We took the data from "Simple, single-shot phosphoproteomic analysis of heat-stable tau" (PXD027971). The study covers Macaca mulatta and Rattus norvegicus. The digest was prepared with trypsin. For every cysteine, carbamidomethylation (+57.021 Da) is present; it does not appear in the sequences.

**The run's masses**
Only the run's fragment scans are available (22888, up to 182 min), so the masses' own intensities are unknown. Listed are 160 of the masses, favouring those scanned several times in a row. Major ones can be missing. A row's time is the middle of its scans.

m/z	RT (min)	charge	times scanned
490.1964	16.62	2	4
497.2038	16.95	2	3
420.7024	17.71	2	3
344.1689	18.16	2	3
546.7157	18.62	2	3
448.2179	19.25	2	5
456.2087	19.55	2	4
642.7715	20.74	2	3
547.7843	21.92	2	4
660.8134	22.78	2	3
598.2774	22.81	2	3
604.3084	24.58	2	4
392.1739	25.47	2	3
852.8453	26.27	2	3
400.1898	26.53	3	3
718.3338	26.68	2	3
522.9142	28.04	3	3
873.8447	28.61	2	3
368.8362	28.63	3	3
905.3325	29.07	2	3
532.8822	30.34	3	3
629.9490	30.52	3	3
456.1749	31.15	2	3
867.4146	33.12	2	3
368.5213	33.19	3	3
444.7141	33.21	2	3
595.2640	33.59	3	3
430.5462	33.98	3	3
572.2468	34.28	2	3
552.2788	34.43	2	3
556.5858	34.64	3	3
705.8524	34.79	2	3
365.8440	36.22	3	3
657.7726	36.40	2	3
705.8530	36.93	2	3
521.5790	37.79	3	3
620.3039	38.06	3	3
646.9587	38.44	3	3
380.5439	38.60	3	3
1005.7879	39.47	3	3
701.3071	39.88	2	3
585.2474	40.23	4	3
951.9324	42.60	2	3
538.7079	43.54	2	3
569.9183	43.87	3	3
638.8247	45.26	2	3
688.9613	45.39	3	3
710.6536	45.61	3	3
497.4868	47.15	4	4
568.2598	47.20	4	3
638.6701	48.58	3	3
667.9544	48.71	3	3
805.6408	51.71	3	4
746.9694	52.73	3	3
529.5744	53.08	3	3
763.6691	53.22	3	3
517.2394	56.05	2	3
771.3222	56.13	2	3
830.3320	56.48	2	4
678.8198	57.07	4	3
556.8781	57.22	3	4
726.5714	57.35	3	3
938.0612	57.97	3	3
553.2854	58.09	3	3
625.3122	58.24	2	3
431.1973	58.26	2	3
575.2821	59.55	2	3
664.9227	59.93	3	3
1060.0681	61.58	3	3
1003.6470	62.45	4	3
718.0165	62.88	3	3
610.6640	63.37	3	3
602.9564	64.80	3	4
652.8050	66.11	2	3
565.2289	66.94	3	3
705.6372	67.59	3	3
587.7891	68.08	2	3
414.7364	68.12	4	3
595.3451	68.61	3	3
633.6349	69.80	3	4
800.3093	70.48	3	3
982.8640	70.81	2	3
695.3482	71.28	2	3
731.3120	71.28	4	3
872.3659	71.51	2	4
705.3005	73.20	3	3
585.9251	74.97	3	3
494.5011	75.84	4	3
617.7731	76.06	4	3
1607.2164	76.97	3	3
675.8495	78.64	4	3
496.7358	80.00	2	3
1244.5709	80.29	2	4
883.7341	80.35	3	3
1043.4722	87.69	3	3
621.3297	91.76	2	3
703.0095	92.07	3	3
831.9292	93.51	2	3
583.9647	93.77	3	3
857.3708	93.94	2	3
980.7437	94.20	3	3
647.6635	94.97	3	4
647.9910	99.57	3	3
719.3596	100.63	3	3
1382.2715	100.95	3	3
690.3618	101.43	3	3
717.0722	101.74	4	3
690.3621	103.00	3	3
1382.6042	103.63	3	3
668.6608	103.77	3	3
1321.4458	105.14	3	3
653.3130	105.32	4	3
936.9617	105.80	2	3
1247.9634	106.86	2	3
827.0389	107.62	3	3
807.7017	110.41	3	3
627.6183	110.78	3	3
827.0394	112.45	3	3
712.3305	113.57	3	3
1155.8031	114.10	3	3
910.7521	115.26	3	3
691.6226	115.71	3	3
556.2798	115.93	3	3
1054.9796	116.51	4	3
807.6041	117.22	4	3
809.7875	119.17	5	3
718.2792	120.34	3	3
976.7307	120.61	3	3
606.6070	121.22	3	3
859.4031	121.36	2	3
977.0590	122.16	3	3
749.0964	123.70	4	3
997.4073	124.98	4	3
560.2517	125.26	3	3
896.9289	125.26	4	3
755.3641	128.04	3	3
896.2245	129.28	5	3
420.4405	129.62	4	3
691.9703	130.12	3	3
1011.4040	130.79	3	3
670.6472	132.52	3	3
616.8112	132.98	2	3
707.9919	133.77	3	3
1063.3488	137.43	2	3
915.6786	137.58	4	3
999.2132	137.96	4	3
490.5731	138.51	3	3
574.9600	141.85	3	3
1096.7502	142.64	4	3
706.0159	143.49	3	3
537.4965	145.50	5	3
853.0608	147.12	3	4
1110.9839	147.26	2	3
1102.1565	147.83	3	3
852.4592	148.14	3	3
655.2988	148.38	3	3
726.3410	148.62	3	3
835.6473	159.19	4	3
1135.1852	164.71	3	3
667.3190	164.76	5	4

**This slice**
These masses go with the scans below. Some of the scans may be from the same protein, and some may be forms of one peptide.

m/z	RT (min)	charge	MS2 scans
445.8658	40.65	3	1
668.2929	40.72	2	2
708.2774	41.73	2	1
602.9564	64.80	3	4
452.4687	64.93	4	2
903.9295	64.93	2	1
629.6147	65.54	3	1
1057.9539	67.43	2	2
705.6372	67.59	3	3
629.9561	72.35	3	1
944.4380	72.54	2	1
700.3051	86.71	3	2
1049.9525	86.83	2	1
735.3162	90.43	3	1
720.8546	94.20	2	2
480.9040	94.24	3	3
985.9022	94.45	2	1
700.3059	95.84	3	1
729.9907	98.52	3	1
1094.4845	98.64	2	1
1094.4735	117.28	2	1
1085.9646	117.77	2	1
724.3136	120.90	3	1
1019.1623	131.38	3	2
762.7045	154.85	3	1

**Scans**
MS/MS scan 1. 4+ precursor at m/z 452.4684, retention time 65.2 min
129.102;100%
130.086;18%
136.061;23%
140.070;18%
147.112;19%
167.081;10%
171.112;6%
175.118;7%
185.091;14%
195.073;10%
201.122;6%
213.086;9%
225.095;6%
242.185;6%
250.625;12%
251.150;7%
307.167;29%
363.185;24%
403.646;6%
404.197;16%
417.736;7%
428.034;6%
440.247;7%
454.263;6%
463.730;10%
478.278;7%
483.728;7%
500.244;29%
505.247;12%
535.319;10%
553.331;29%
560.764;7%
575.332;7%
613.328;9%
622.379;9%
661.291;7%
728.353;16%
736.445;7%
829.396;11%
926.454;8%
Call: ETIKVET[Phospho]PTDIHSEK [fairly confident]
Protein: Ankyrin 2 (Ank2, F1M9N9, Rattus norvegicus)
Interpreted peaks: y1-H2O (129.102), y1-NH3 (130.086), y1 (147.112), b2-H2O (213.086), int(HS) (225.095), int(IK) (242.185), y4++ (250.625), int(IH) (251.150), y5++ (307.167), y3 (363.185), b4-H2O (454.263), y8++ (463.730), y4 (500.244), y9-H3PO4++ (505.247), b5-H2O (553.331), y5 (613.328), y6 (728.353), y7 (829.396), y8 (926.454)

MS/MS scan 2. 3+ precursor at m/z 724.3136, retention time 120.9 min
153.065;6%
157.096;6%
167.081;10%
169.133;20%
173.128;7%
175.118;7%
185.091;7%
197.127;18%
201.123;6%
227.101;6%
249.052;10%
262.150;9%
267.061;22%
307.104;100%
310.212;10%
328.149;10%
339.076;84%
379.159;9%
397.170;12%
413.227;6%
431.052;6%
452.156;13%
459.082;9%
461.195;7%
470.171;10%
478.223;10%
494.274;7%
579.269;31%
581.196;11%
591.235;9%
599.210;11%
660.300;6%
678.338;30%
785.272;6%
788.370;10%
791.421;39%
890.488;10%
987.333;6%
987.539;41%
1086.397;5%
Call: [Gln->pyro-Glu]-QMGS[Phospho]TEGESDVPVLVTSESR [tentative] or [Gln->pyro-Glu]-QMGST[Phospho]EGESDVPVLVTSESR [doubtful] or [Gln->pyro-Glu]-QMGSTEGES[Phospho]DVPVLVTSESR [doubtful]
Localization is not certain.
Protein: Ankyrin 2 (Ank2, F1M9N9, Rattus norvegicus)
Interpreted peaks, assuming the first: y1 (175.118), y2 (262.150), int(PVL) (310.212), y4-NH3 (461.195), b5-H3PO4 (470.171), y4 (478.223), y9++ (494.274), y5 (579.269), b6-H3PO4 (599.210), y6 (678.338), b8-H3PO4 (785.272), y7 (791.421), y8 (890.488), b10-H3PO4 (987.333), y9 (987.539), b11-H3PO4 (1086.397)

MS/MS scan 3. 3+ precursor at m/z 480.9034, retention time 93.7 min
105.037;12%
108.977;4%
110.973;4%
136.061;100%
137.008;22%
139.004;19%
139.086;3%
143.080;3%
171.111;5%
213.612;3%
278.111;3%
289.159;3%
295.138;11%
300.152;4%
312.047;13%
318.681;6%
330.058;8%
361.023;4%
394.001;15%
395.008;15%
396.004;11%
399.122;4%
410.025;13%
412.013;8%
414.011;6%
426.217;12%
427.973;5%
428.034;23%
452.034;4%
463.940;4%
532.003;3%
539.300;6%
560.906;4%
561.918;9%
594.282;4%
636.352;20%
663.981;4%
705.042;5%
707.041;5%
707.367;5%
Call: S[Phospho]PQGLELPLHNR [confident]
Protein: Ankyrin 2 (Ank2, F1M9N9, Rattus norvegicus)
Interpreted peaks: y3++ (213.612), y2 (289.159), b3-H3PO4 (295.138), y5++ (318.681), y3 (426.217), y4 (539.300), b6-H3PO4 (594.282), y5 (636.352), b7-H3PO4 (707.367)

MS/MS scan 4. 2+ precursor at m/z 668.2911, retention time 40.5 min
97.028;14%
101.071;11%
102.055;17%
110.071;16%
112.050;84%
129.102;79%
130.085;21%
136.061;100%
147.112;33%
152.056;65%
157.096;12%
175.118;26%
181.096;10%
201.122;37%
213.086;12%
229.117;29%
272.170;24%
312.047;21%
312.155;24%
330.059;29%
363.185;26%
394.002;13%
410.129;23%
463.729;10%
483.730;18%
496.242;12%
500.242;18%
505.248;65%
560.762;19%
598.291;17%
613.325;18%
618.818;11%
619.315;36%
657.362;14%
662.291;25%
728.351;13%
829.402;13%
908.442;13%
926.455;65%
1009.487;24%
Compared with scan 1, the neutral mass is about 471.28 Da lighter. Recurring here: that scan's y1, y3, y4, y5, y6, y7, y8 and y8++.
Call: VET[Phospho]PTDIHSEK [fairly confident]
Protein: Ankyrin 2 (Ank2, F1M9N9, Rattus norvegicus)
Interpreted peaks: Imm-E (102.055), Imm-H (110.071), y1-H2O (129.102), y1-NH3 (130.085), y1 (147.112), a2 (201.122), b2 (229.117), b3-H3PO4 (312.155), y3 (363.185), b3 (410.129), y8++ (463.729), y4 (500.242), y9-H3PO4++ (505.248), y5 (613.325), y6 (728.351), y7 (829.402), y8-H2O (908.442), y8 (926.455), y9-H3PO4 (1009.487)

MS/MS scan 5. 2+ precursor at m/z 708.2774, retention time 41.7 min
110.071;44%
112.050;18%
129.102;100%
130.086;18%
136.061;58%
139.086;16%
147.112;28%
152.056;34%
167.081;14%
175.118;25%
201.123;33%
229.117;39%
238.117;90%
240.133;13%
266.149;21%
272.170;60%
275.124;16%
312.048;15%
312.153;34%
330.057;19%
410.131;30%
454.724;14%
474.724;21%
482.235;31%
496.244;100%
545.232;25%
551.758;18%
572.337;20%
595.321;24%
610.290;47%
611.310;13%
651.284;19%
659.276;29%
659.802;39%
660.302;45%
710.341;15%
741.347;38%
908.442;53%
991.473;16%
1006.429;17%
Relative to scan 4, this peptide measures about 79.97 Da heavier. Recurring here: scan 4's b2, b3 and y1. Moved by the same mass: scan 4's y8 to 1006.429.
Call: VET[Phospho]PTDIHS[Phospho]EK [confident]
Protein: Ankyrin 2 (Ank2, F1M9N9, Rattus norvegicus)
Interpreted peaks: Imm-H (110.071), y1-H2O (129.102), y1-NH3 (130.086), y1 (147.112), a2 (201.123), b2 (229.117), b3-H3PO4 (312.153), b3 (410.131), y8-H3PO4++ (454.724), y4-H3PO4 (482.235), y9-H3PO4++ (545.232), y5-H3PO4 (595.321), y6-H3PO4 (710.341), y8-H3PO4 (908.442), y8 (1006.429)

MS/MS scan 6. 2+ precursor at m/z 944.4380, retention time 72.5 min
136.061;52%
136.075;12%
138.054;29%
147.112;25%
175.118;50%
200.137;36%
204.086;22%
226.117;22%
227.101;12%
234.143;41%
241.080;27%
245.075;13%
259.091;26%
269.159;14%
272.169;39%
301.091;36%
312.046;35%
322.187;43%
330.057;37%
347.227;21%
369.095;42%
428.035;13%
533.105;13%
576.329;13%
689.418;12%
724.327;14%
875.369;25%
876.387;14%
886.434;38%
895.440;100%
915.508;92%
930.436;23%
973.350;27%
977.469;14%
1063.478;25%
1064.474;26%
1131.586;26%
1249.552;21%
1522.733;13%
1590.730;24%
Call: KAS[Phospho]SSSESEPELTQLSK [doubtful] or KASSSS[Phospho]ESEPELTQLSK [doubtful] or KASSS[Phospho]SESEPELTQLSK [doubtful] or KASS[Phospho]SSESEPELTQLSK [doubtful]
Localization is not certain.
Protein: Ankyrin 2 (Ank2, F1M9N9, Rattus norvegicus)
Interpreted peaks, assuming the first: y1 (147.112), b2 (200.137), y2 (234.143), b3-H3PO4 (269.159), y3 (347.227), y5 (576.329), y6 (689.418), b9-H3PO4 (875.369), prec-H3PO4++ (895.440), y8 (915.508), b9 (973.350), y10 (1131.586), y15-H3PO4 (1590.730)

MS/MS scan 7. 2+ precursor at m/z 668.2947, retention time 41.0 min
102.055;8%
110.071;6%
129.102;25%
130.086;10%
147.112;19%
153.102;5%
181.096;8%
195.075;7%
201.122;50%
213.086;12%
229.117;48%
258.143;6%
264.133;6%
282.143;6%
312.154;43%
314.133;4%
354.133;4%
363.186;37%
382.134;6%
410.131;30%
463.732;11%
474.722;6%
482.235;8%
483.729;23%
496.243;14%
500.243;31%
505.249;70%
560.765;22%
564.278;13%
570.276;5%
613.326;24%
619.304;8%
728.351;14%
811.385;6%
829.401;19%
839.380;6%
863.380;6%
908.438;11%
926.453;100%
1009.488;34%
The same precursor as scan 4. The peaks in common include that scan's y1, y3, y4, y5, y6, y7, y8 and y8++.
Call: VET[Phospho]PTDIHSEK [confident]
Protein: Ankyrin 2 (Ank2, F1M9N9, Rattus norvegicus)
Interpreted peaks: Imm-E (102.055), Imm-H (110.071), y1-H2O (129.102), y1-NH3 (130.086), y1 (147.112), a2 (201.122), b2 (229.117), y2-H2O (258.143), b3-H3PO4 (312.154), int(PTD) (314.133), y3 (363.186), a3 (382.134), b3 (410.131), y8++ (463.732), y4-H2O (482.235), y4 (500.243), y9-H3PO4++ (505.249), int(PTDIH) (564.278), y5 (613.326), prec-H3PO4++ (619.304), y6 (728.351), y7-H2O (811.385), y7 (829.401), y8-H2O (908.438), y8 (926.453), y9-H3PO4 (1009.488)

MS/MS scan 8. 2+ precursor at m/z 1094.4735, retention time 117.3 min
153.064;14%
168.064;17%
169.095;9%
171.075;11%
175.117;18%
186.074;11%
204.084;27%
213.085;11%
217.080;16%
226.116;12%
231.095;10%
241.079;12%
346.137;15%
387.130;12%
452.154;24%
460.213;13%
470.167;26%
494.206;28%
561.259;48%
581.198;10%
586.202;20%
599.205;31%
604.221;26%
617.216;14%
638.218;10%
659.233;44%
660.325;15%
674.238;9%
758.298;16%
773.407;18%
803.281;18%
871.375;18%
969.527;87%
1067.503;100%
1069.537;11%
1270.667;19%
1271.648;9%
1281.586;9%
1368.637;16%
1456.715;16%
Call: QMGSTEGESDVPVLVTSES[Phospho]R [leaning] or QMGSTEGESDVPVLVTS[Phospho]ESR [doubtful]
Localization is not certain.
Protein: Ankyrin 2 (Ank2, F1M9N9, Rattus norvegicus)
Interpreted peaks, assuming the first: y1 (175.117), int(TE-H2O) (213.085), int(ES) (217.080), int(TE) (231.095), b4-NH3 (387.130), y4-H3PO4 (460.213), y5-H3PO4 (561.259), b6-NH3 (617.216), y5 (659.233), y6-H3PO4 (660.325), b7-NH3 (674.238), y6 (758.298), y7-H3PO4 (773.407), b8-NH3 (803.281), y7 (871.375), y9-H3PO4 (969.527), y9 (1067.503), y12-H3PO4 (1270.667), y11 (1281.586), y12 (1368.637), y14-H3PO4 (1456.715)

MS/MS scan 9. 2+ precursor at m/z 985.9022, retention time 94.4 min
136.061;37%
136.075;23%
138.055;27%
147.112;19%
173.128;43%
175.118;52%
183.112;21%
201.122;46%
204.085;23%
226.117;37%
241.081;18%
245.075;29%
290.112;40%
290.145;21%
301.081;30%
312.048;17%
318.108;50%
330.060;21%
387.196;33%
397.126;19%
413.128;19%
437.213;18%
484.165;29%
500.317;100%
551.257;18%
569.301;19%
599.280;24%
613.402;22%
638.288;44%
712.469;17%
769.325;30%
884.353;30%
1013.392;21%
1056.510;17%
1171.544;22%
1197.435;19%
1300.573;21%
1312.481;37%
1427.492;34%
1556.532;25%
Call: TVDEQEDMDLQIS[Phospho]PDR [confident]
Protein: Ankyrin 2 (Ank2, F1M9N9, Rattus norvegicus)
Interpreted peaks: a2 (173.128), y1 (175.118), b2-H2O (183.112), b2 (201.122), y2 (290.145), y3 (387.196), y5-H3PO4 (569.301), y9-H3PO4 (1056.510), y10-H3PO4 (1171.544), y11-H3PO4 (1300.573)

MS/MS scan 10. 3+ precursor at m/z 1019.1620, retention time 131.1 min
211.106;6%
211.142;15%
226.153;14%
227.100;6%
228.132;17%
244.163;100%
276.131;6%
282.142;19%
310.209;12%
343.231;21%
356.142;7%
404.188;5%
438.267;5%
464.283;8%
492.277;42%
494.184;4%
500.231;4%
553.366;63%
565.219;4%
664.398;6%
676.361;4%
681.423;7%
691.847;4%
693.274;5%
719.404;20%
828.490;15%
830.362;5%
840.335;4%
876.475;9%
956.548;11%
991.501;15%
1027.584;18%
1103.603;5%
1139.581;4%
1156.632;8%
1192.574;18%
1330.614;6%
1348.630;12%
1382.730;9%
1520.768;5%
Call: VQPPSPLPSSIDSNSS[Phospho]PEEAQFQPIVPK [tentative] or VQPPSPLPSSIDSNS[Phospho]SPEEAQFQPIVPK [doubtful] or VQPPSPLPSSIDS[Phospho]NSSPEEAQFQPIVPK [doubtful]
Localization is not certain.
Protein: Ankyrin 2 (Ank2, F1M9N9, Rattus norvegicus)
Interpreted peaks, assuming the first: b2-NH3 (211.106), int(PL) (211.142), y2-H2O (226.153), int(PE) (227.100), b2 (228.132), y2 (244.163), int(QF) (276.131), int(PPS) (282.142), int(PIV) (310.209), y3 (343.231), int(PEE) (356.142), int(QFQ) (404.188), int(QPIV) (438.267), int(PPSPL) (492.277), int(PSSID) (500.231), y5 (553.366), y6-NH3 (664.398), y6 (681.423), b7 (719.404), y7 (828.490), y8 (956.548), y9 (1027.584), b11 (1103.603), y10 (1156.632), y12 (1382.730)

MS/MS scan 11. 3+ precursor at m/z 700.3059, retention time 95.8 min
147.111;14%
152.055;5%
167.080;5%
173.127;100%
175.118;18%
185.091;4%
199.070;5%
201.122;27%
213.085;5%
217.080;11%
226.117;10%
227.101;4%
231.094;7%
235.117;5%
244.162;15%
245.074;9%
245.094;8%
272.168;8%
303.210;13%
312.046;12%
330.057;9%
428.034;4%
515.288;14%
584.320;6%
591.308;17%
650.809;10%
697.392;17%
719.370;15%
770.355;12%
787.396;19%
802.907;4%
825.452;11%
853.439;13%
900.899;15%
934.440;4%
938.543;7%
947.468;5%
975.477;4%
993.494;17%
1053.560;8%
Call: TVDEQEDMDLQIS[Phospho]PDRK [confident]
Protein: Ankyrin 2 (Ank2, F1M9N9, Rattus norvegicus)
Interpreted peaks: y1 (147.111), a2 (173.127), int(PD-CO) (185.091), b2 (201.122), int(PD) (213.085), int(DE-CO) (217.080), int(DE) (245.074), y2 (303.210), y4 (515.288), y5-H3PO4 (584.320), y6-H3PO4 (697.392), y7-H3PO4 (825.452), y15-H3PO4++ (900.899), y8-H3PO4 (938.543), y9-H3PO4 (1053.560)

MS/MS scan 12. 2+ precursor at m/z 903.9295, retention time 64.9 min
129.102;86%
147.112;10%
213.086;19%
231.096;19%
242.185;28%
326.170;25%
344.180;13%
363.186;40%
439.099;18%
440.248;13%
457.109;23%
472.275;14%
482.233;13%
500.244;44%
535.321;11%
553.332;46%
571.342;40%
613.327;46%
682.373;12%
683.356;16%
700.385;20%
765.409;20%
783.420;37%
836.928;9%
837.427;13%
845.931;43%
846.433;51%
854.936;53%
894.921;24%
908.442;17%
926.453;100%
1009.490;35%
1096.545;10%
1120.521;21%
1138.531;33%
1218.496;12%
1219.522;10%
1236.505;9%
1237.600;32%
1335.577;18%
The same neutral mass as scan 1, in a different charge state and at about the same time. The peaks in common include scan 1's y1, y3, y4, y5 and y8.
Call: ETIKVET[Phospho]PTDIHSEK [confident]
Protein: Ankyrin 2 (Ank2, F1M9N9, Rattus norvegicus)
Interpreted peaks: y1-H2O (129.102), y1 (147.112), b2-H2O (213.086), b2 (231.096), int(IK) (242.185), b3-H2O (326.170), b3 (344.180), y3 (363.186), b4 (472.275), y4-H2O (482.233), y4 (500.244), b5-H2O (553.332), b5 (571.342), y5 (613.327), b6-H2O (682.373), b6-NH3 (683.356), b6 (700.385), b7-H3PO4 (783.420), prec-H3PO4++ (854.936), prec-H2O++ (894.921), y8-H2O (908.442), y8 (926.453), y9-H3PO4 (1009.490), b10-H3PO4 (1096.545), y10-H3PO4 (1138.531), y10-H2O (1218.496), y10 (1236.505), y11-H3PO4 (1237.600), y11 (1335.577)

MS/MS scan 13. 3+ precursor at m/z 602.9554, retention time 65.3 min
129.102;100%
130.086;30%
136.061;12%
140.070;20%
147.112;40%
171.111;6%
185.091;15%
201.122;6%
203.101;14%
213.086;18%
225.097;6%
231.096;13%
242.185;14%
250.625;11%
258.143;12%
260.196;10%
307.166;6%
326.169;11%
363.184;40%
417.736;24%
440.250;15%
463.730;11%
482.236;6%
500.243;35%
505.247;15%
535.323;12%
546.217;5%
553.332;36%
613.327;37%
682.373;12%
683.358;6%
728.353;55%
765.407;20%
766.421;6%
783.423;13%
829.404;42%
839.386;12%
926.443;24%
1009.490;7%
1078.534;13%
The same neutral mass as scan 12, at another charge and at about the same time. The peaks in common include scan 12's b2, y1, y3, y4 and y5.
Call: ETIKVET[Phospho]PTDIHSEK [confident]
Protein: Ankyrin 2 (Ank2, F1M9N9, Rattus norvegicus)
Interpreted peaks: y1-H2O (129.102), y1-NH3 (130.086), y1 (147.112), a2 (203.101), b2-H2O (213.086), int(HS) (225.097), b2 (231.096), int(IK) (242.185), y4++ (250.625), y2-H2O (258.143), y5++ (307.166), b3-H2O (326.169), y3 (363.184), y8++ (463.730), y4-H2O (482.236), y4 (500.243), y9-H3PO4++ (505.247), b5-H2O (553.332), y5 (613.327), b6-H2O (682.373), b6-NH3 (683.358), y6 (728.353), b7-H3PO4 (783.423), y7 (829.404), y9-H3PO4 (1009.490)

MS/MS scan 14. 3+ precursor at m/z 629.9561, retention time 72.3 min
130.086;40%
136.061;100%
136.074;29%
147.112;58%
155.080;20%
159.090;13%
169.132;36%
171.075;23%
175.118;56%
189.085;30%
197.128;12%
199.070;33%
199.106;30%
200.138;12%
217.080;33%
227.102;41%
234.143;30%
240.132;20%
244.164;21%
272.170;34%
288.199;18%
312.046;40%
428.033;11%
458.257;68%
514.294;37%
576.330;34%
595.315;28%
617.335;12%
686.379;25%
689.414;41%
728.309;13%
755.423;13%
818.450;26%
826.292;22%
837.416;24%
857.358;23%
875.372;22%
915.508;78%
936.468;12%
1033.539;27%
Call: KASSSS[Phospho]ESEPELTQLSK [doubtful] or KASS[Phospho]SSESEPELTQLSK [doubtful] or KASSS[Phospho]SESEPELTQLSK [doubtful] or KAS[Phospho]SSSESEPELTQLSK [doubtful]
Localization is not certain.
Protein: Ankyrin 2 (Ank2, F1M9N9, Rattus norvegicus)
Interpreted peaks, assuming the first: y1-NH3 (130.086), y1 (147.112), b2 (200.138), y2 (234.143), y8++ (458.257), y5 (576.330), y6 (689.414), y7 (818.450), b8-H2O (826.292), b9-H3PO4 (875.372), y8 (915.508)

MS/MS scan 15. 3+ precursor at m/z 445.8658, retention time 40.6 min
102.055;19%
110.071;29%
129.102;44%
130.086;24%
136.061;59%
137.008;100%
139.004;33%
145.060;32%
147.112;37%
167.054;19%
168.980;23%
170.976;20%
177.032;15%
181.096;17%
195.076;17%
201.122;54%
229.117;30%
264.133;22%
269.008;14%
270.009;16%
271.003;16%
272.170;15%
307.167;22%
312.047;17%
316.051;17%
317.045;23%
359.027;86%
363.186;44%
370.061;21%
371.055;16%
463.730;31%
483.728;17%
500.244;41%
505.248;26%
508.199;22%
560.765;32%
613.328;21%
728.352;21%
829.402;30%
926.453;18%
The same neutral mass as scan 7, at another charge and at about the same time. Shared peaks include scan 7's y1, y3, y4, y5, y6, y7, y8 and y8++.
Call: VET[Phospho]PTDIHSEK [confident]
Protein: Ankyrin 2 (Ank2, F1M9N9, Rattus norvegicus)
Interpreted peaks: Imm-E (102.055), Imm-H (110.071), y1-H2O (129.102), y1-NH3 (130.086), y1 (147.112), a2 (201.122), b2 (229.117), y5++ (307.167), y3 (363.186), y8++ (463.730), y4 (500.244), y9-H3PO4++ (505.248), y5 (613.328), y6 (728.352), y7 (829.402), y8 (926.453)

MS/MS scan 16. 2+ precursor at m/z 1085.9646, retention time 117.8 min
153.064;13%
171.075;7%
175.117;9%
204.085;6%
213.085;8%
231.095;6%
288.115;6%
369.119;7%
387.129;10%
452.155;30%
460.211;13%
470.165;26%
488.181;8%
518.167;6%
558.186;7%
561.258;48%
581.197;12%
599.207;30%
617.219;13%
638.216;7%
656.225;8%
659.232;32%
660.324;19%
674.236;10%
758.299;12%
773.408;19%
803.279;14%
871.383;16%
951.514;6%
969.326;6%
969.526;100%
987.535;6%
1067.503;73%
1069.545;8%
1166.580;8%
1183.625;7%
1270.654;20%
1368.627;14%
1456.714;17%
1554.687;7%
Call: [Gln->pyro-Glu]-QMGSTEGESDVPVLVTSES[Phospho]R [leaning] or [Gln->pyro-Glu]-QMGSTEGESDVPVLVTS[Phospho]ESR [doubtful]
Localization is not certain.
Protein: Ankyrin 2 (Ank2, F1M9N9, Rattus norvegicus)
Interpreted peaks, assuming the first: y1 (175.117), int(TE-H2O) (213.085), int(TE) (231.095), int(TEG) (288.115), b4-H2O (369.119), b4 (387.129), y4-H3PO4 (460.211), b5-H2O (470.165), b5 (488.181), y4 (558.186), y5-H3PO4 (561.258), b6-H2O (599.207), b6 (617.219), b7-H2O (656.225), y5 (659.232), y6-H3PO4 (660.324), b7 (674.236), y6 (758.299), y7-H3PO4 (773.408), b8 (803.279), y7 (871.383), y9-H3PO4 (969.526), y9 (1067.503), y10 (1166.580), y11-H3PO4 (1183.625), y12-H3PO4 (1270.654), y12 (1368.627), y14-H3PO4 (1456.714), y14 (1554.687)

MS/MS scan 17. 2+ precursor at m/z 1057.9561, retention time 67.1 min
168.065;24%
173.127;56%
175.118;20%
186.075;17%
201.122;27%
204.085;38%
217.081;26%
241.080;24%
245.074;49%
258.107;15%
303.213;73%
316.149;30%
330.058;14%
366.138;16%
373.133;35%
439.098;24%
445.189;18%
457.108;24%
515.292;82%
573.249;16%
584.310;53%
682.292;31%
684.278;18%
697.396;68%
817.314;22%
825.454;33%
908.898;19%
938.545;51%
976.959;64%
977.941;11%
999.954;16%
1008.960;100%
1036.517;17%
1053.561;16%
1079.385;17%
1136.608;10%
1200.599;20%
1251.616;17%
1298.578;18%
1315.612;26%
Compared with scan 11, this peptide measures about 16.00 Da heavier. The peaks in common include that scan's b2, y2 and y4.
Call: TVDEQEDM[Oxidation]DLQIS[Phospho]PDRK [confident]
Protein: Ankyrin 2 (Ank2, F1M9N9, Rattus norvegicus)
Interpreted peaks: a2 (173.127), b2 (201.122), int(DE-CO) (217.081), int(DE) (245.074), int(EQ) (258.107), y2 (303.213), b3 (316.149), int(DEQ) (373.133), b4 (445.189), y4 (515.292), b5 (573.249), y5-H3PO4 (584.310), y5 (682.292), b6-H2O (684.278), y6-H3PO4 (697.396), b7 (817.314), y7-H3PO4 (825.454), y15-H3PO4++ (908.898), y8-H3PO4 (938.545), prec-H3PO4++ (1008.960), y8 (1036.517), y9-H3PO4 (1053.561), b9 (1079.385), y10-H3PO4 (1200.599), y10 (1298.578), y11-H3PO4 (1315.612)

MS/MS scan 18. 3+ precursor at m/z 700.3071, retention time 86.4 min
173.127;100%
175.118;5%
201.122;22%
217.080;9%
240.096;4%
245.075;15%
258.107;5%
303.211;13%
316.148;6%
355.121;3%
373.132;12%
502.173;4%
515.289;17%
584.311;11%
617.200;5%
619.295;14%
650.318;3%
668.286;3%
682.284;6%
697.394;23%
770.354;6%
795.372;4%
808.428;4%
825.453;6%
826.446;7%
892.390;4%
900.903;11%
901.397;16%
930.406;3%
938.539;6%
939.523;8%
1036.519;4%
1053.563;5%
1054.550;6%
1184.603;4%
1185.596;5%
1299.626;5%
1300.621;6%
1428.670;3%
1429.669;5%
The same precursor as scan 11, but 9 min earlier. The peaks in common include scan 11's b2, y2 and y4.
Call: TVDEQEDMDLQIS[Phospho]PDRK [confident]
Protein: Ankyrin 2 (Ank2, F1M9N9, Rattus norvegicus)
Interpreted peaks: a2 (173.127), b2 (201.122), int(DE-CO) (217.080), int(EQ-H2O) (240.096), int(DE) (245.075), int(EQ) (258.107), y2 (303.211), b3 (316.148), int(DEQ-H2O) (355.121), int(DEQ) (373.132), int(DEQE) (502.173), y4 (515.289), y5-H3PO4 (584.311), y11-H3PO4++ (650.318), y5 (682.284), y6-H3PO4 (697.394), y6 (795.372), y7-H3PO4 (825.453), y15-H3PO4++ (900.903), y15-H3PO4++ isotope (901.397), y8-H3PO4 (938.539), y8 (1036.519), y9-H3PO4 (1053.563), y10-H3PO4 (1184.603), y10-H3PO4 isotope (1185.596), y11-H3PO4 (1299.626), y11-H3PO4 isotope (1300.621), y12-H3PO4 (1428.670), y12-H3PO4 isotope (1429.669)

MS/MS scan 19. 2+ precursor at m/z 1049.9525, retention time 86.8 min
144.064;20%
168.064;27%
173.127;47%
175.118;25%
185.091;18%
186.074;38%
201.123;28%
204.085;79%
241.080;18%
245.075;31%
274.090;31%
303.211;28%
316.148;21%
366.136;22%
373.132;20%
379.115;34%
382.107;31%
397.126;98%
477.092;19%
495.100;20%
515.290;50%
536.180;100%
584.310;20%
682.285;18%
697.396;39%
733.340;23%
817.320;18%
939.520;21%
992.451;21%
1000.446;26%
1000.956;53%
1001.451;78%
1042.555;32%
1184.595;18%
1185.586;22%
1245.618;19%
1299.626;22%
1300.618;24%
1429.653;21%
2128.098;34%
Same neutral mass as scan 11, in a different charge state, but 9 min earlier. Shared peaks include that scan's b2, y2 and y4.
Call: TVDEQEDMDLQIS[Phospho]PDRK [confident]
Protein: Ankyrin 2 (Ank2, F1M9N9, Rattus norvegicus)
Interpreted peaks: a2 (173.127), b2 (201.123), y2 (303.211), b3 (316.148), int(DEQ) (373.132), y4 (515.290), int(S[Phospho]PDR) (536.180), y5-H3PO4 (584.310), y5 (682.285), y6-H3PO4 (697.396), b7 (817.320), prec-H3PO4++ (1000.956), prec-H3PO4++ isotope (1001.451), y10-H3PO4 (1184.595), y11-H3PO4 (1299.626)

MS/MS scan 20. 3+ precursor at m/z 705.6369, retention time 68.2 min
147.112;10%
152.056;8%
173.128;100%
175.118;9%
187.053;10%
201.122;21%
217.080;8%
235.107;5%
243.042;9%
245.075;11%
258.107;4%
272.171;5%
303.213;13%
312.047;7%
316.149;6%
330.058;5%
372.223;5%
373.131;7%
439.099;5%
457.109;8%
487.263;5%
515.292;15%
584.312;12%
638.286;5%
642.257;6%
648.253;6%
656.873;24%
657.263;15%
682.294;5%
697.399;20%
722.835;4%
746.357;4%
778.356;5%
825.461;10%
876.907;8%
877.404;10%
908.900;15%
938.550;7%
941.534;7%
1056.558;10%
The same neutral mass as scan 17, at another charge. Shared peaks include scan 17's b2, b3, y2, y4 and y5.
Call: TVDEQEDM[Oxidation]DLQIS[Phospho]PDRK [confident]
Protein: Ankyrin 2 (Ank2, F1M9N9, Rattus norvegicus)
Interpreted peaks: y1 (147.112), a2 (173.128), b2 (201.122), int(DE-CO) (217.080), int(DE) (245.075), int(EQ) (258.107), y2 (303.213), b3 (316.149), int(DEQ) (373.131), y4 (515.292), y5-H3PO4 (584.312), y5 (682.294), y6-H3PO4 (697.399), y12-H3PO4++ (722.835), y7-H3PO4 (825.461), y15-H3PO4++ (908.900)

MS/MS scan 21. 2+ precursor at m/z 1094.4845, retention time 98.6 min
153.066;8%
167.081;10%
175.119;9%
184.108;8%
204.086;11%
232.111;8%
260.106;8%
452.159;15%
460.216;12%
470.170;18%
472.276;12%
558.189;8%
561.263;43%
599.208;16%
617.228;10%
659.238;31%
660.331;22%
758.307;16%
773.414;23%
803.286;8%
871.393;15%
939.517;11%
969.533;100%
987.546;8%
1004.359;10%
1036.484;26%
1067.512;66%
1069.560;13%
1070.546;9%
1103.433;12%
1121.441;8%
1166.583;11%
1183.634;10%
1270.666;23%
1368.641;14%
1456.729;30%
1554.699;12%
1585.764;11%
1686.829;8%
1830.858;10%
Call: QMGSTEGESDVPVLVTSES[Phospho]R [tentative] or QMGSTEGESDVPVLVTS[Phospho]ESR [doubtful]
Localization is not certain.
Protein: Ankyrin 2 (Ank2, F1M9N9, Rattus norvegicus)
Interpreted peaks, assuming the first: y1 (175.119), a2 (232.111), b2 (260.106), y4-H3PO4 (460.216), y4 (558.189), y5-H3PO4 (561.263), b6-NH3 (617.228), y5 (659.238), y6-H3PO4 (660.331), y6 (758.307), y7-H3PO4 (773.414), b8-NH3 (803.286), y7 (871.393), y9-H3PO4 (969.533), b10-H2O (1004.359), y9 (1067.512), b11-H2O (1103.433), b11 (1121.441), y10 (1166.583), y11-H3PO4 (1183.634), y12-H3PO4 (1270.666), y12 (1368.641), y14-H3PO4 (1456.729), y14 (1554.699), y15-H3PO4 (1585.764), y16-H3PO4 (1686.829), y18-H3PO4 (1830.858)

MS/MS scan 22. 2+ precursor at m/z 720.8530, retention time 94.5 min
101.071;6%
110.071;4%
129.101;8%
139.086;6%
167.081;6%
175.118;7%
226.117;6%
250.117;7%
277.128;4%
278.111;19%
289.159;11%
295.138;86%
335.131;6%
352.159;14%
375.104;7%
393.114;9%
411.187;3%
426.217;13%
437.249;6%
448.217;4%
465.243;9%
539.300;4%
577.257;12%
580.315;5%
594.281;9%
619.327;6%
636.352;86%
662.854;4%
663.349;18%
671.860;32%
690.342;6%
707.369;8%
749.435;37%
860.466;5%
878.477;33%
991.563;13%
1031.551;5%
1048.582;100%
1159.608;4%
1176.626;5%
Same neutral mass as scan 3, in a different charge state. Recurring here: that scan's y2, y3, y4 and y5.
Call: S[Phospho]PQGLELPLHNR [confident]
Protein: Ankyrin 2 (Ank2, F1M9N9, Rattus norvegicus)
Interpreted peaks: Imm-Q (101.071), Imm-H (110.071), b2-H3PO4 (167.081), y1 (175.118), int(PQ) (226.117), y2 (289.159), b3-H3PO4 (295.138), b4-H3PO4 (352.159), b3-H2O (375.104), b3 (393.114), y3 (426.217), b5-H3PO4 (465.243), y4 (539.300), y10-NH3++ (580.315), b6-H3PO4 (594.281), y5-NH3 (619.327), y5 (636.352), prec-H3PO4++ (671.860), b7-H3PO4 (707.369), y6 (749.435), y7-H2O (860.466), y7 (878.477), y8 (991.563), y9-NH3 (1031.551), y9 (1048.582), y10-NH3 (1159.608)

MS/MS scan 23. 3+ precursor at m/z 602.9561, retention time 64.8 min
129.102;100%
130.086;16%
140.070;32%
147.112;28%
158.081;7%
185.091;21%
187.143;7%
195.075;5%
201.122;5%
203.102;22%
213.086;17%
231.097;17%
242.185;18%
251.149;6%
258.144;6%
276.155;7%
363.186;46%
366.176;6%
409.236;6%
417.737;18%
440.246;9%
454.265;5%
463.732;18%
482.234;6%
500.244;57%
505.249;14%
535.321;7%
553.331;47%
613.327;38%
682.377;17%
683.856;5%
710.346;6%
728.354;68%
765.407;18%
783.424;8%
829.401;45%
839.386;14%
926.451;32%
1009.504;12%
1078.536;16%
Same neutral mass as scan 1, in a different charge state and at about the same time. Recurring here: scan 1's y1, y3, y4, y5, y6, y7, y8 and y8++.
Call: ETIKVET[Phospho]PTDIHSEK [confident]
Protein: Ankyrin 2 (Ank2, F1M9N9, Rattus norvegicus)
Interpreted peaks: y1-H2O (129.102), y1-NH3 (130.086), y1 (147.112), a2 (203.102), b2-H2O (213.086), b2 (231.097), int(IK) (242.185), int(IH) (251.149), y2-H2O (258.144), y2 (276.155), y3 (363.186), int(DIH) (366.176), b4-H2O (454.265), y8++ (463.732), y4-H2O (482.234), y4 (500.244), y9-H3PO4++ (505.249), b5-H2O (553.331), y5 (613.327), b6-H2O (682.377), y6-H2O (710.346), y6 (728.354), b7-H3PO4 (783.424), y7 (829.401), y8 (926.451)

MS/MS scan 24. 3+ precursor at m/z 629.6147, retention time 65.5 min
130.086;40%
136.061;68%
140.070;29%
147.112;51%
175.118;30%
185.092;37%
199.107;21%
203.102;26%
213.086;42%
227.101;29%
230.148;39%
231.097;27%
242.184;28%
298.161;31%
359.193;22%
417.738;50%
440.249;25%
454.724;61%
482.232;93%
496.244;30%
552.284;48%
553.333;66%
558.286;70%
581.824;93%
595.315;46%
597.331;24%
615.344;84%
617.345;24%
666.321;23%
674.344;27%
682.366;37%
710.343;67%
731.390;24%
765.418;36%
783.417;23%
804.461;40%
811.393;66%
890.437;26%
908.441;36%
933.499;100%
Call: ETIKVET[Phospho]PTDIHS[Phospho]EK [fairly confident] or ET[Phospho]IKVETPTDIHS[Phospho]EK [doubtful]
Localization is not certain.
Protein: Ankyrin 2 (Ank2, F1M9N9, Rattus norvegicus)
Interpreted peaks, assuming the first: y1-NH3 (130.086), y1 (147.112), int(PT) (199.107), a2 (203.102), b2-H2O (213.086), b2 (231.097), int(IK) (242.184), y5-H3PO4++ (298.161), y8-H3PO4++ (454.724), y4-H3PO4 (482.232), b5-H2O (553.333), y5-H3PO4 (595.315), b6-H2O (682.366), y6-H3PO4 (710.343), b7-H3PO4 (783.417), y7-H3PO4 (811.393), y8-H3PO4 (908.441)

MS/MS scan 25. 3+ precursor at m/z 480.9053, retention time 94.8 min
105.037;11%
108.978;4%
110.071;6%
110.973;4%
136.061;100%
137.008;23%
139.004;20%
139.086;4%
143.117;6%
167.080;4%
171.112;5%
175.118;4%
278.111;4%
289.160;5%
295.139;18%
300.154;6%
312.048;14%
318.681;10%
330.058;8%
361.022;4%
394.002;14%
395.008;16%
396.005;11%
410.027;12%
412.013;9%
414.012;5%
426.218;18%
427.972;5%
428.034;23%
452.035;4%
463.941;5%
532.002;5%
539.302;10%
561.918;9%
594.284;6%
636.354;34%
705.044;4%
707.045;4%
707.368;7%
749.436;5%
Same neutral mass as scan 22, at another charge and at about the same time. Recurring here: that scan's y1, y2, y3, y4, y5 and y6.
Call: S[Phospho]PQGLELPLHNR [confident]
Protein: Ankyrin 2 (Ank2, F1M9N9, Rattus norvegicus)
Interpreted peaks: Imm-H (110.071), b2-H3PO4 (167.080), y1 (175.118), y2 (289.160), b3-H3PO4 (295.139), int(GLE) (300.154), y5++ (318.681), y3 (426.218), y4 (539.302), b6-H3PO4 (594.284), y5 (636.354), b7-H3PO4 (707.368), y6 (749.436)

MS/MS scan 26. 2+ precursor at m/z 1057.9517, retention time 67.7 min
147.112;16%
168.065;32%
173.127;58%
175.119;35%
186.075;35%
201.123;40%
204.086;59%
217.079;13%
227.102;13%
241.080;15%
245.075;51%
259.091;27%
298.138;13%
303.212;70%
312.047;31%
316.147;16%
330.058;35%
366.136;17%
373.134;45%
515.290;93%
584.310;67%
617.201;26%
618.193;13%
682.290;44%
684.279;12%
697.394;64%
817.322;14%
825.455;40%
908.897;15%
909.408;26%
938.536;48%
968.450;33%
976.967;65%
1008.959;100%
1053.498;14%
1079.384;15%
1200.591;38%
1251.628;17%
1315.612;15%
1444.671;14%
The same neutral mass as scan 20, in a different charge state and at about the same time. Shared peaks include that scan's b2, b3, y1, y2, y4 and y5.
Call: TVDEQEDM[Oxidation]DLQIS[Phospho]PDRK [confident]
Protein: Ankyrin 2 (Ank2, F1M9N9, Rattus norvegicus)
Interpreted peaks: y1 (147.112), a2 (173.127), b2 (201.123), int(DE-CO) (217.079), int(DE) (245.075), b3-H2O (298.138), y2 (303.212), b3 (316.147), int(DEQ) (373.134), y4 (515.290), y5-H3PO4 (584.310), y5 (682.290), b6-H2O (684.279), y6-H3PO4 (697.394), b7 (817.322), y7-H3PO4 (825.455), y15-H3PO4++ (908.897), y8-H3PO4 (938.536), prec-H3PO4++ (1008.959), b9 (1079.384), y10-H3PO4 (1200.591), y11-H3PO4 (1315.612), y12-H3PO4 (1444.671)

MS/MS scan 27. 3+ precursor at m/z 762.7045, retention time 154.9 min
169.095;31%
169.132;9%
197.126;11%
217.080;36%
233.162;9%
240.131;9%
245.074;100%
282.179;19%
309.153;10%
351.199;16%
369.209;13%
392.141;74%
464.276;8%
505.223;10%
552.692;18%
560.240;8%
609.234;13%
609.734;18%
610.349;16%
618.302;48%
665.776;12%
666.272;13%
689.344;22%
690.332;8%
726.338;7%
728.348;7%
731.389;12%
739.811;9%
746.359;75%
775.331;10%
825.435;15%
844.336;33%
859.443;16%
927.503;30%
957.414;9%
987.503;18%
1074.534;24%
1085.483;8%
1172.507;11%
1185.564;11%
Call: DEFLPALSLQSGALGGSSES[Phospho]LK [tentative] or DEFLPALSLQSGALGGSS[Phospho]ESLK [doubtful] or DEFLPALSLQSGALGGS[Phospho]SESLK [doubtful]
Localization is not certain.
Protein: Ankyrin 2 (Ank2, F1M9N9, Rattus norvegicus)
Interpreted peaks, assuming the first: int(PA) (169.095), a2 (217.080), b2 (245.074), int(LPA) (282.179), int(PALS) (369.209), b3 (392.141), b4 (505.223), int(PALSLQ) (610.349), y7-H3PO4 (689.344), y8-H3PO4 (746.359), y8 (844.336), y9-H3PO4 (859.443), y9 (957.414), y11-H3PO4 (987.503), y12-H3PO4 (1074.534), y11 (1085.483), y12 (1172.507)

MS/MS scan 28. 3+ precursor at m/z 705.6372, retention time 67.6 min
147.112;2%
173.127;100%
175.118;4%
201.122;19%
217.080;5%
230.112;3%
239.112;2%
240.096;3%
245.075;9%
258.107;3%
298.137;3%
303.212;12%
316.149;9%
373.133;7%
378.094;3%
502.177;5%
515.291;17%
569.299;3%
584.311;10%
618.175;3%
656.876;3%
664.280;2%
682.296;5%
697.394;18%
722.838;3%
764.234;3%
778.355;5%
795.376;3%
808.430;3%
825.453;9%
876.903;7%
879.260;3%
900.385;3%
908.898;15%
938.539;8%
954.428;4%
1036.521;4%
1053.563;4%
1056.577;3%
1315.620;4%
Same precursor as scan 20. The peaks in common include that scan's b2, b3, y1, y2, y4 and y5.
Call: TVDEQEDM[Oxidation]DLQIS[Phospho]PDRK [confident]
Protein: Ankyrin 2 (Ank2, F1M9N9, Rattus norvegicus)
Interpreted peaks: y1 (147.112), a2 (173.127), b2 (201.122), int(DE-CO) (217.080), int(EQ-CO) (230.112), int(EQ-H2O) (240.096), int(DE) (245.075), int(EQ) (258.107), b3-H2O (298.137), y2 (303.212), b3 (316.149), int(DEQ) (373.133), int(DM[Oxidation]D) (378.094), int(DEQE) (502.177), y4 (515.291), y5-H3PO4 (584.311), y5-H2O (664.280), y5 (682.296), y6-H3PO4 (697.394), y12-H3PO4++ (722.838), y6-NH3 (778.355), y6 (795.376), y7-H3PO4 (825.453), y14++ (900.385), y15-H3PO4++ (908.898), y8-H3PO4 (938.539), y8 (1036.521), y9-H3PO4 (1053.563), y11-H3PO4 (1315.620)

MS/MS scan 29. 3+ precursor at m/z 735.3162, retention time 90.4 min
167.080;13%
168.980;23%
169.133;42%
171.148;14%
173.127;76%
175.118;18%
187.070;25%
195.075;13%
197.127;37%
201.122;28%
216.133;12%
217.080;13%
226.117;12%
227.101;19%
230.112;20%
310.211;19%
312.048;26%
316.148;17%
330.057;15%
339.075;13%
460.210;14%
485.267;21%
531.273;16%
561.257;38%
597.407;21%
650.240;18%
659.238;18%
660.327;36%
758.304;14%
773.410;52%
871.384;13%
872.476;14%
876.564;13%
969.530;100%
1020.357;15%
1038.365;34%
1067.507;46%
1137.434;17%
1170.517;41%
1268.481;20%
Call: QM[Oxidation]GSTEGESDVPVLVTS[Phospho]ESR [tentative] or QM[Oxidation]GSTEGESDVPVLVTSES[Phospho]R [tentative]
Localization is not certain.
Protein: Ankyrin 2 (Ank2, F1M9N9, Rattus norvegicus)
Interpreted peaks, assuming the first: int(VP-CO) (169.133), int(VT-CO) (173.127), y1 (175.118), int(EG) (187.070), int(VP) (197.127), int(VT) (201.122), int(ES) (217.080), int(PVL) (310.211), y4-H3PO4 (460.210), y9-H3PO4++ (485.267), y5-H3PO4 (561.257), b6 (650.240), y5 (659.238), y6-H3PO4 (660.327), y6 (758.304), y7-H3PO4 (773.410), y7 (871.384), y8-H3PO4 (872.476), y9-H3PO4 (969.530), b10-H2O (1020.357), b10 (1038.365), y9 (1067.507), b11 (1137.434)

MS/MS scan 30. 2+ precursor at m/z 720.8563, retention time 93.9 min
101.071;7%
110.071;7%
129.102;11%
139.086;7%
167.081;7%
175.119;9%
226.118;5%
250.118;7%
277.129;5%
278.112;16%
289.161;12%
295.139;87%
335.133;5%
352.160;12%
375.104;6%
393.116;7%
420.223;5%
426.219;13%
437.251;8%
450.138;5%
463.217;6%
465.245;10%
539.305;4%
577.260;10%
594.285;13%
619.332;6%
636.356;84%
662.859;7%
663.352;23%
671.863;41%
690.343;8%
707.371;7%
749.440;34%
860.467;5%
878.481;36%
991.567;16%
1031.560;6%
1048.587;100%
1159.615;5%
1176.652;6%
Same neutral mass as scan 25, in a different charge state. Shared peaks include that scan's y1, y2, y3, y4, y5 and y6.
Call: S[Phospho]PQGLELPLHNR [confident]
Protein: Ankyrin 2 (Ank2, F1M9N9, Rattus norvegicus)
Interpreted peaks: Imm-Q (101.071), Imm-H (110.071), b2-H3PO4 (167.081), y1 (175.119), int(PQ) (226.118), y2 (289.161), b3-H3PO4 (295.139), b4-H3PO4 (352.160), b3-H2O (375.104), b3 (393.116), y3 (426.219), b4 (450.138), b5-H3PO4 (465.245), y4 (539.305), b6-H3PO4 (594.285), y5-NH3 (619.332), y5 (636.356), prec-H3PO4++ (671.863), b7-H3PO4 (707.371), y6 (749.440), y7-H2O (860.467), y7 (878.481), y8 (991.567), y9-NH3 (1031.560), y9 (1048.587), y10-NH3 (1159.615), y10 (1176.652)

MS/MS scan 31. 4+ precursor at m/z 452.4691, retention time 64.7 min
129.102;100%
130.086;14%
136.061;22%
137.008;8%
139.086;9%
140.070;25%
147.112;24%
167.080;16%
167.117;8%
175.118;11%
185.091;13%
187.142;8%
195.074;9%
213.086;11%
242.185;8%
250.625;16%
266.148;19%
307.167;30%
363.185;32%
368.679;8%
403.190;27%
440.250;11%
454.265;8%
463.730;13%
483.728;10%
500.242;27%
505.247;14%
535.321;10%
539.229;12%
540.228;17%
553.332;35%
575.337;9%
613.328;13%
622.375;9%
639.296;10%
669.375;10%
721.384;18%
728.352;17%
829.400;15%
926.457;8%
Same neutral mass as scan 23, at another charge and at about the same time. Recurring here: that scan's y1, y3, y4, y5, y6, y7, y8 and y8++.
Call: ETIKVET[Phospho]PTDIHSEK [fairly confident]
Protein: Ankyrin 2 (Ank2, F1M9N9, Rattus norvegicus)
Interpreted peaks: y1-H2O (129.102), y1-NH3 (130.086), y1 (147.112), b2-H2O (213.086), int(IK) (242.185), y4++ (250.625), y5++ (307.167), y3 (363.185), b4-H2O (454.265), y8++ (463.730), y4 (500.242), y9-H3PO4++ (505.247), b5-H2O (553.332), y5 (613.328), y6 (728.352), y7 (829.400), y8 (926.457)

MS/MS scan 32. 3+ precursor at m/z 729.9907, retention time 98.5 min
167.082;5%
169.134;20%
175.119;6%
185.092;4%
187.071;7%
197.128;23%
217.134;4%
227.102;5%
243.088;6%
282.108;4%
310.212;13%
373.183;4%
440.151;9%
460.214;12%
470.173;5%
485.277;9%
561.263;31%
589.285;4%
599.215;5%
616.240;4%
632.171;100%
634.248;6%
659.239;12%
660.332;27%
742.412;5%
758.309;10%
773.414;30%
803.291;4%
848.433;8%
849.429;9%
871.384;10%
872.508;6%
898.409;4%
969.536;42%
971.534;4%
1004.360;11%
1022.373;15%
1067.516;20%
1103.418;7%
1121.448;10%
Call: QMGSTEGESDVPVLVTSES[Phospho]R [tentative] or QMGSTEGESDVPVLVTS[Phospho]ESR [doubtful]
Localization is not certain.
Protein: Ankyrin 2 (Ank2, F1M9N9, Rattus norvegicus)
Interpreted peaks, assuming the first: int(VP-CO) (169.134), y1 (175.119), int(EG) (187.071), int(VP) (197.128), int(PVL) (310.212), y3-H3PO4 (373.183), y4-H3PO4 (460.214), y9-H3PO4++ (485.277), y5-H3PO4 (561.263), b6-H2O (616.240), b6 (634.248), y5 (659.239), y6-H3PO4 (660.332), y6 (758.309), y7-H3PO4 (773.414), b8-NH3 (803.291), y7 (871.384), y9-H3PO4 (969.536), b10-H2O (1004.360), b10 (1022.373), y9 (1067.516), b11-H2O (1103.418), b11 (1121.448)

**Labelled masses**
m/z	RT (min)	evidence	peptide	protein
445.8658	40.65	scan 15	VET[Phospho]PTDIHSEK	Ank2
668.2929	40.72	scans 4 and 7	VET[Phospho]PTDIHSEK	Ank2
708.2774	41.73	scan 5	VET[Phospho]PTDIHS[Phospho]EK	Ank2
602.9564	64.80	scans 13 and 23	ETIKVET[Phospho]PTDIHSEK	Ank2
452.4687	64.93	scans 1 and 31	ETIKVET[Phospho]PTDIHSEK	Ank2
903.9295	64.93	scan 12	ETIKVET[Phospho]PTDIHSEK	Ank2
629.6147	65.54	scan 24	ETIKVET[Phospho]PTDIHS[Phospho]EK (site uncertain)	Ank2
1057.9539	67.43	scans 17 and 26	TVDEQEDM[Oxidation]DLQIS[Phospho]PDRK	Ank2
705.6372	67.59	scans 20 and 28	TVDEQEDM[Oxidation]DLQIS[Phospho]PDRK	Ank2
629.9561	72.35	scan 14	KASSSS[Phospho]ESEPELTQLSK (site uncertain)	Ank2
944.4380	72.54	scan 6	KAS[Phospho]SSSESEPELTQLSK (site uncertain)	Ank2
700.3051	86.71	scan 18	TVDEQEDMDLQIS[Phospho]PDRK	Ank2
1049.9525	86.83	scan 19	TVDEQEDMDLQIS[Phospho]PDRK	Ank2
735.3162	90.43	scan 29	QM[Oxidation]GSTEGESDVPVLVTS[Phospho]ESR (site uncertain)	Ank2
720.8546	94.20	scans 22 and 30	S[Phospho]PQGLELPLHNR	Ank2
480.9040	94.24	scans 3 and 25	S[Phospho]PQGLELPLHNR	Ank2
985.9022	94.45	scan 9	TVDEQEDMDLQIS[Phospho]PDR	Ank2
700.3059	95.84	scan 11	TVDEQEDMDLQIS[Phospho]PDRK	Ank2
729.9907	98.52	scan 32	QMGSTEGESDVPVLVTSES[Phospho]R (site uncertain)	Ank2
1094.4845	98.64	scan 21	QMGSTEGESDVPVLVTSES[Phospho]R (site uncertain)	Ank2
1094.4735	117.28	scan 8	QMGSTEGESDVPVLVTSES[Phospho]R (site uncertain)	Ank2
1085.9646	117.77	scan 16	[Gln->pyro-Glu]-QMGSTEGESDVPVLVTSES[Phospho]R (site uncertain)	Ank2
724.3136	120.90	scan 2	[Gln->pyro-Glu]-QMGS[Phospho]TEGESDVPVLVTSESR (site uncertain)	Ank2
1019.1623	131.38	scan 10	VQPPSPLPSSIDSNSS[Phospho]PEEAQFQPIVPK (site uncertain)	Ank2
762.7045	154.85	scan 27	DEFLPALSLQSGALGGSSES[Phospho]LK (site uncertain)	Ank2

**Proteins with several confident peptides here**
- Scans 1, 2, 3, 4, 5, 6, 7, 8, 9, 10, 11, 12, 13, 14, 15, 16, 17, 18, 19, 20, 21, 22, 23, 24, 25, 26, 27, 28, 29, 30, 31 and 32: 9 peptides of Ankyrin 2 (Ank2, F1M9N9, Rattus norvegicus). These scans cover residues 2108-2124, 2178-2199, 2256-2270, 2393-2404, 2627-2663 and 2677-2704 of its 3928 residues.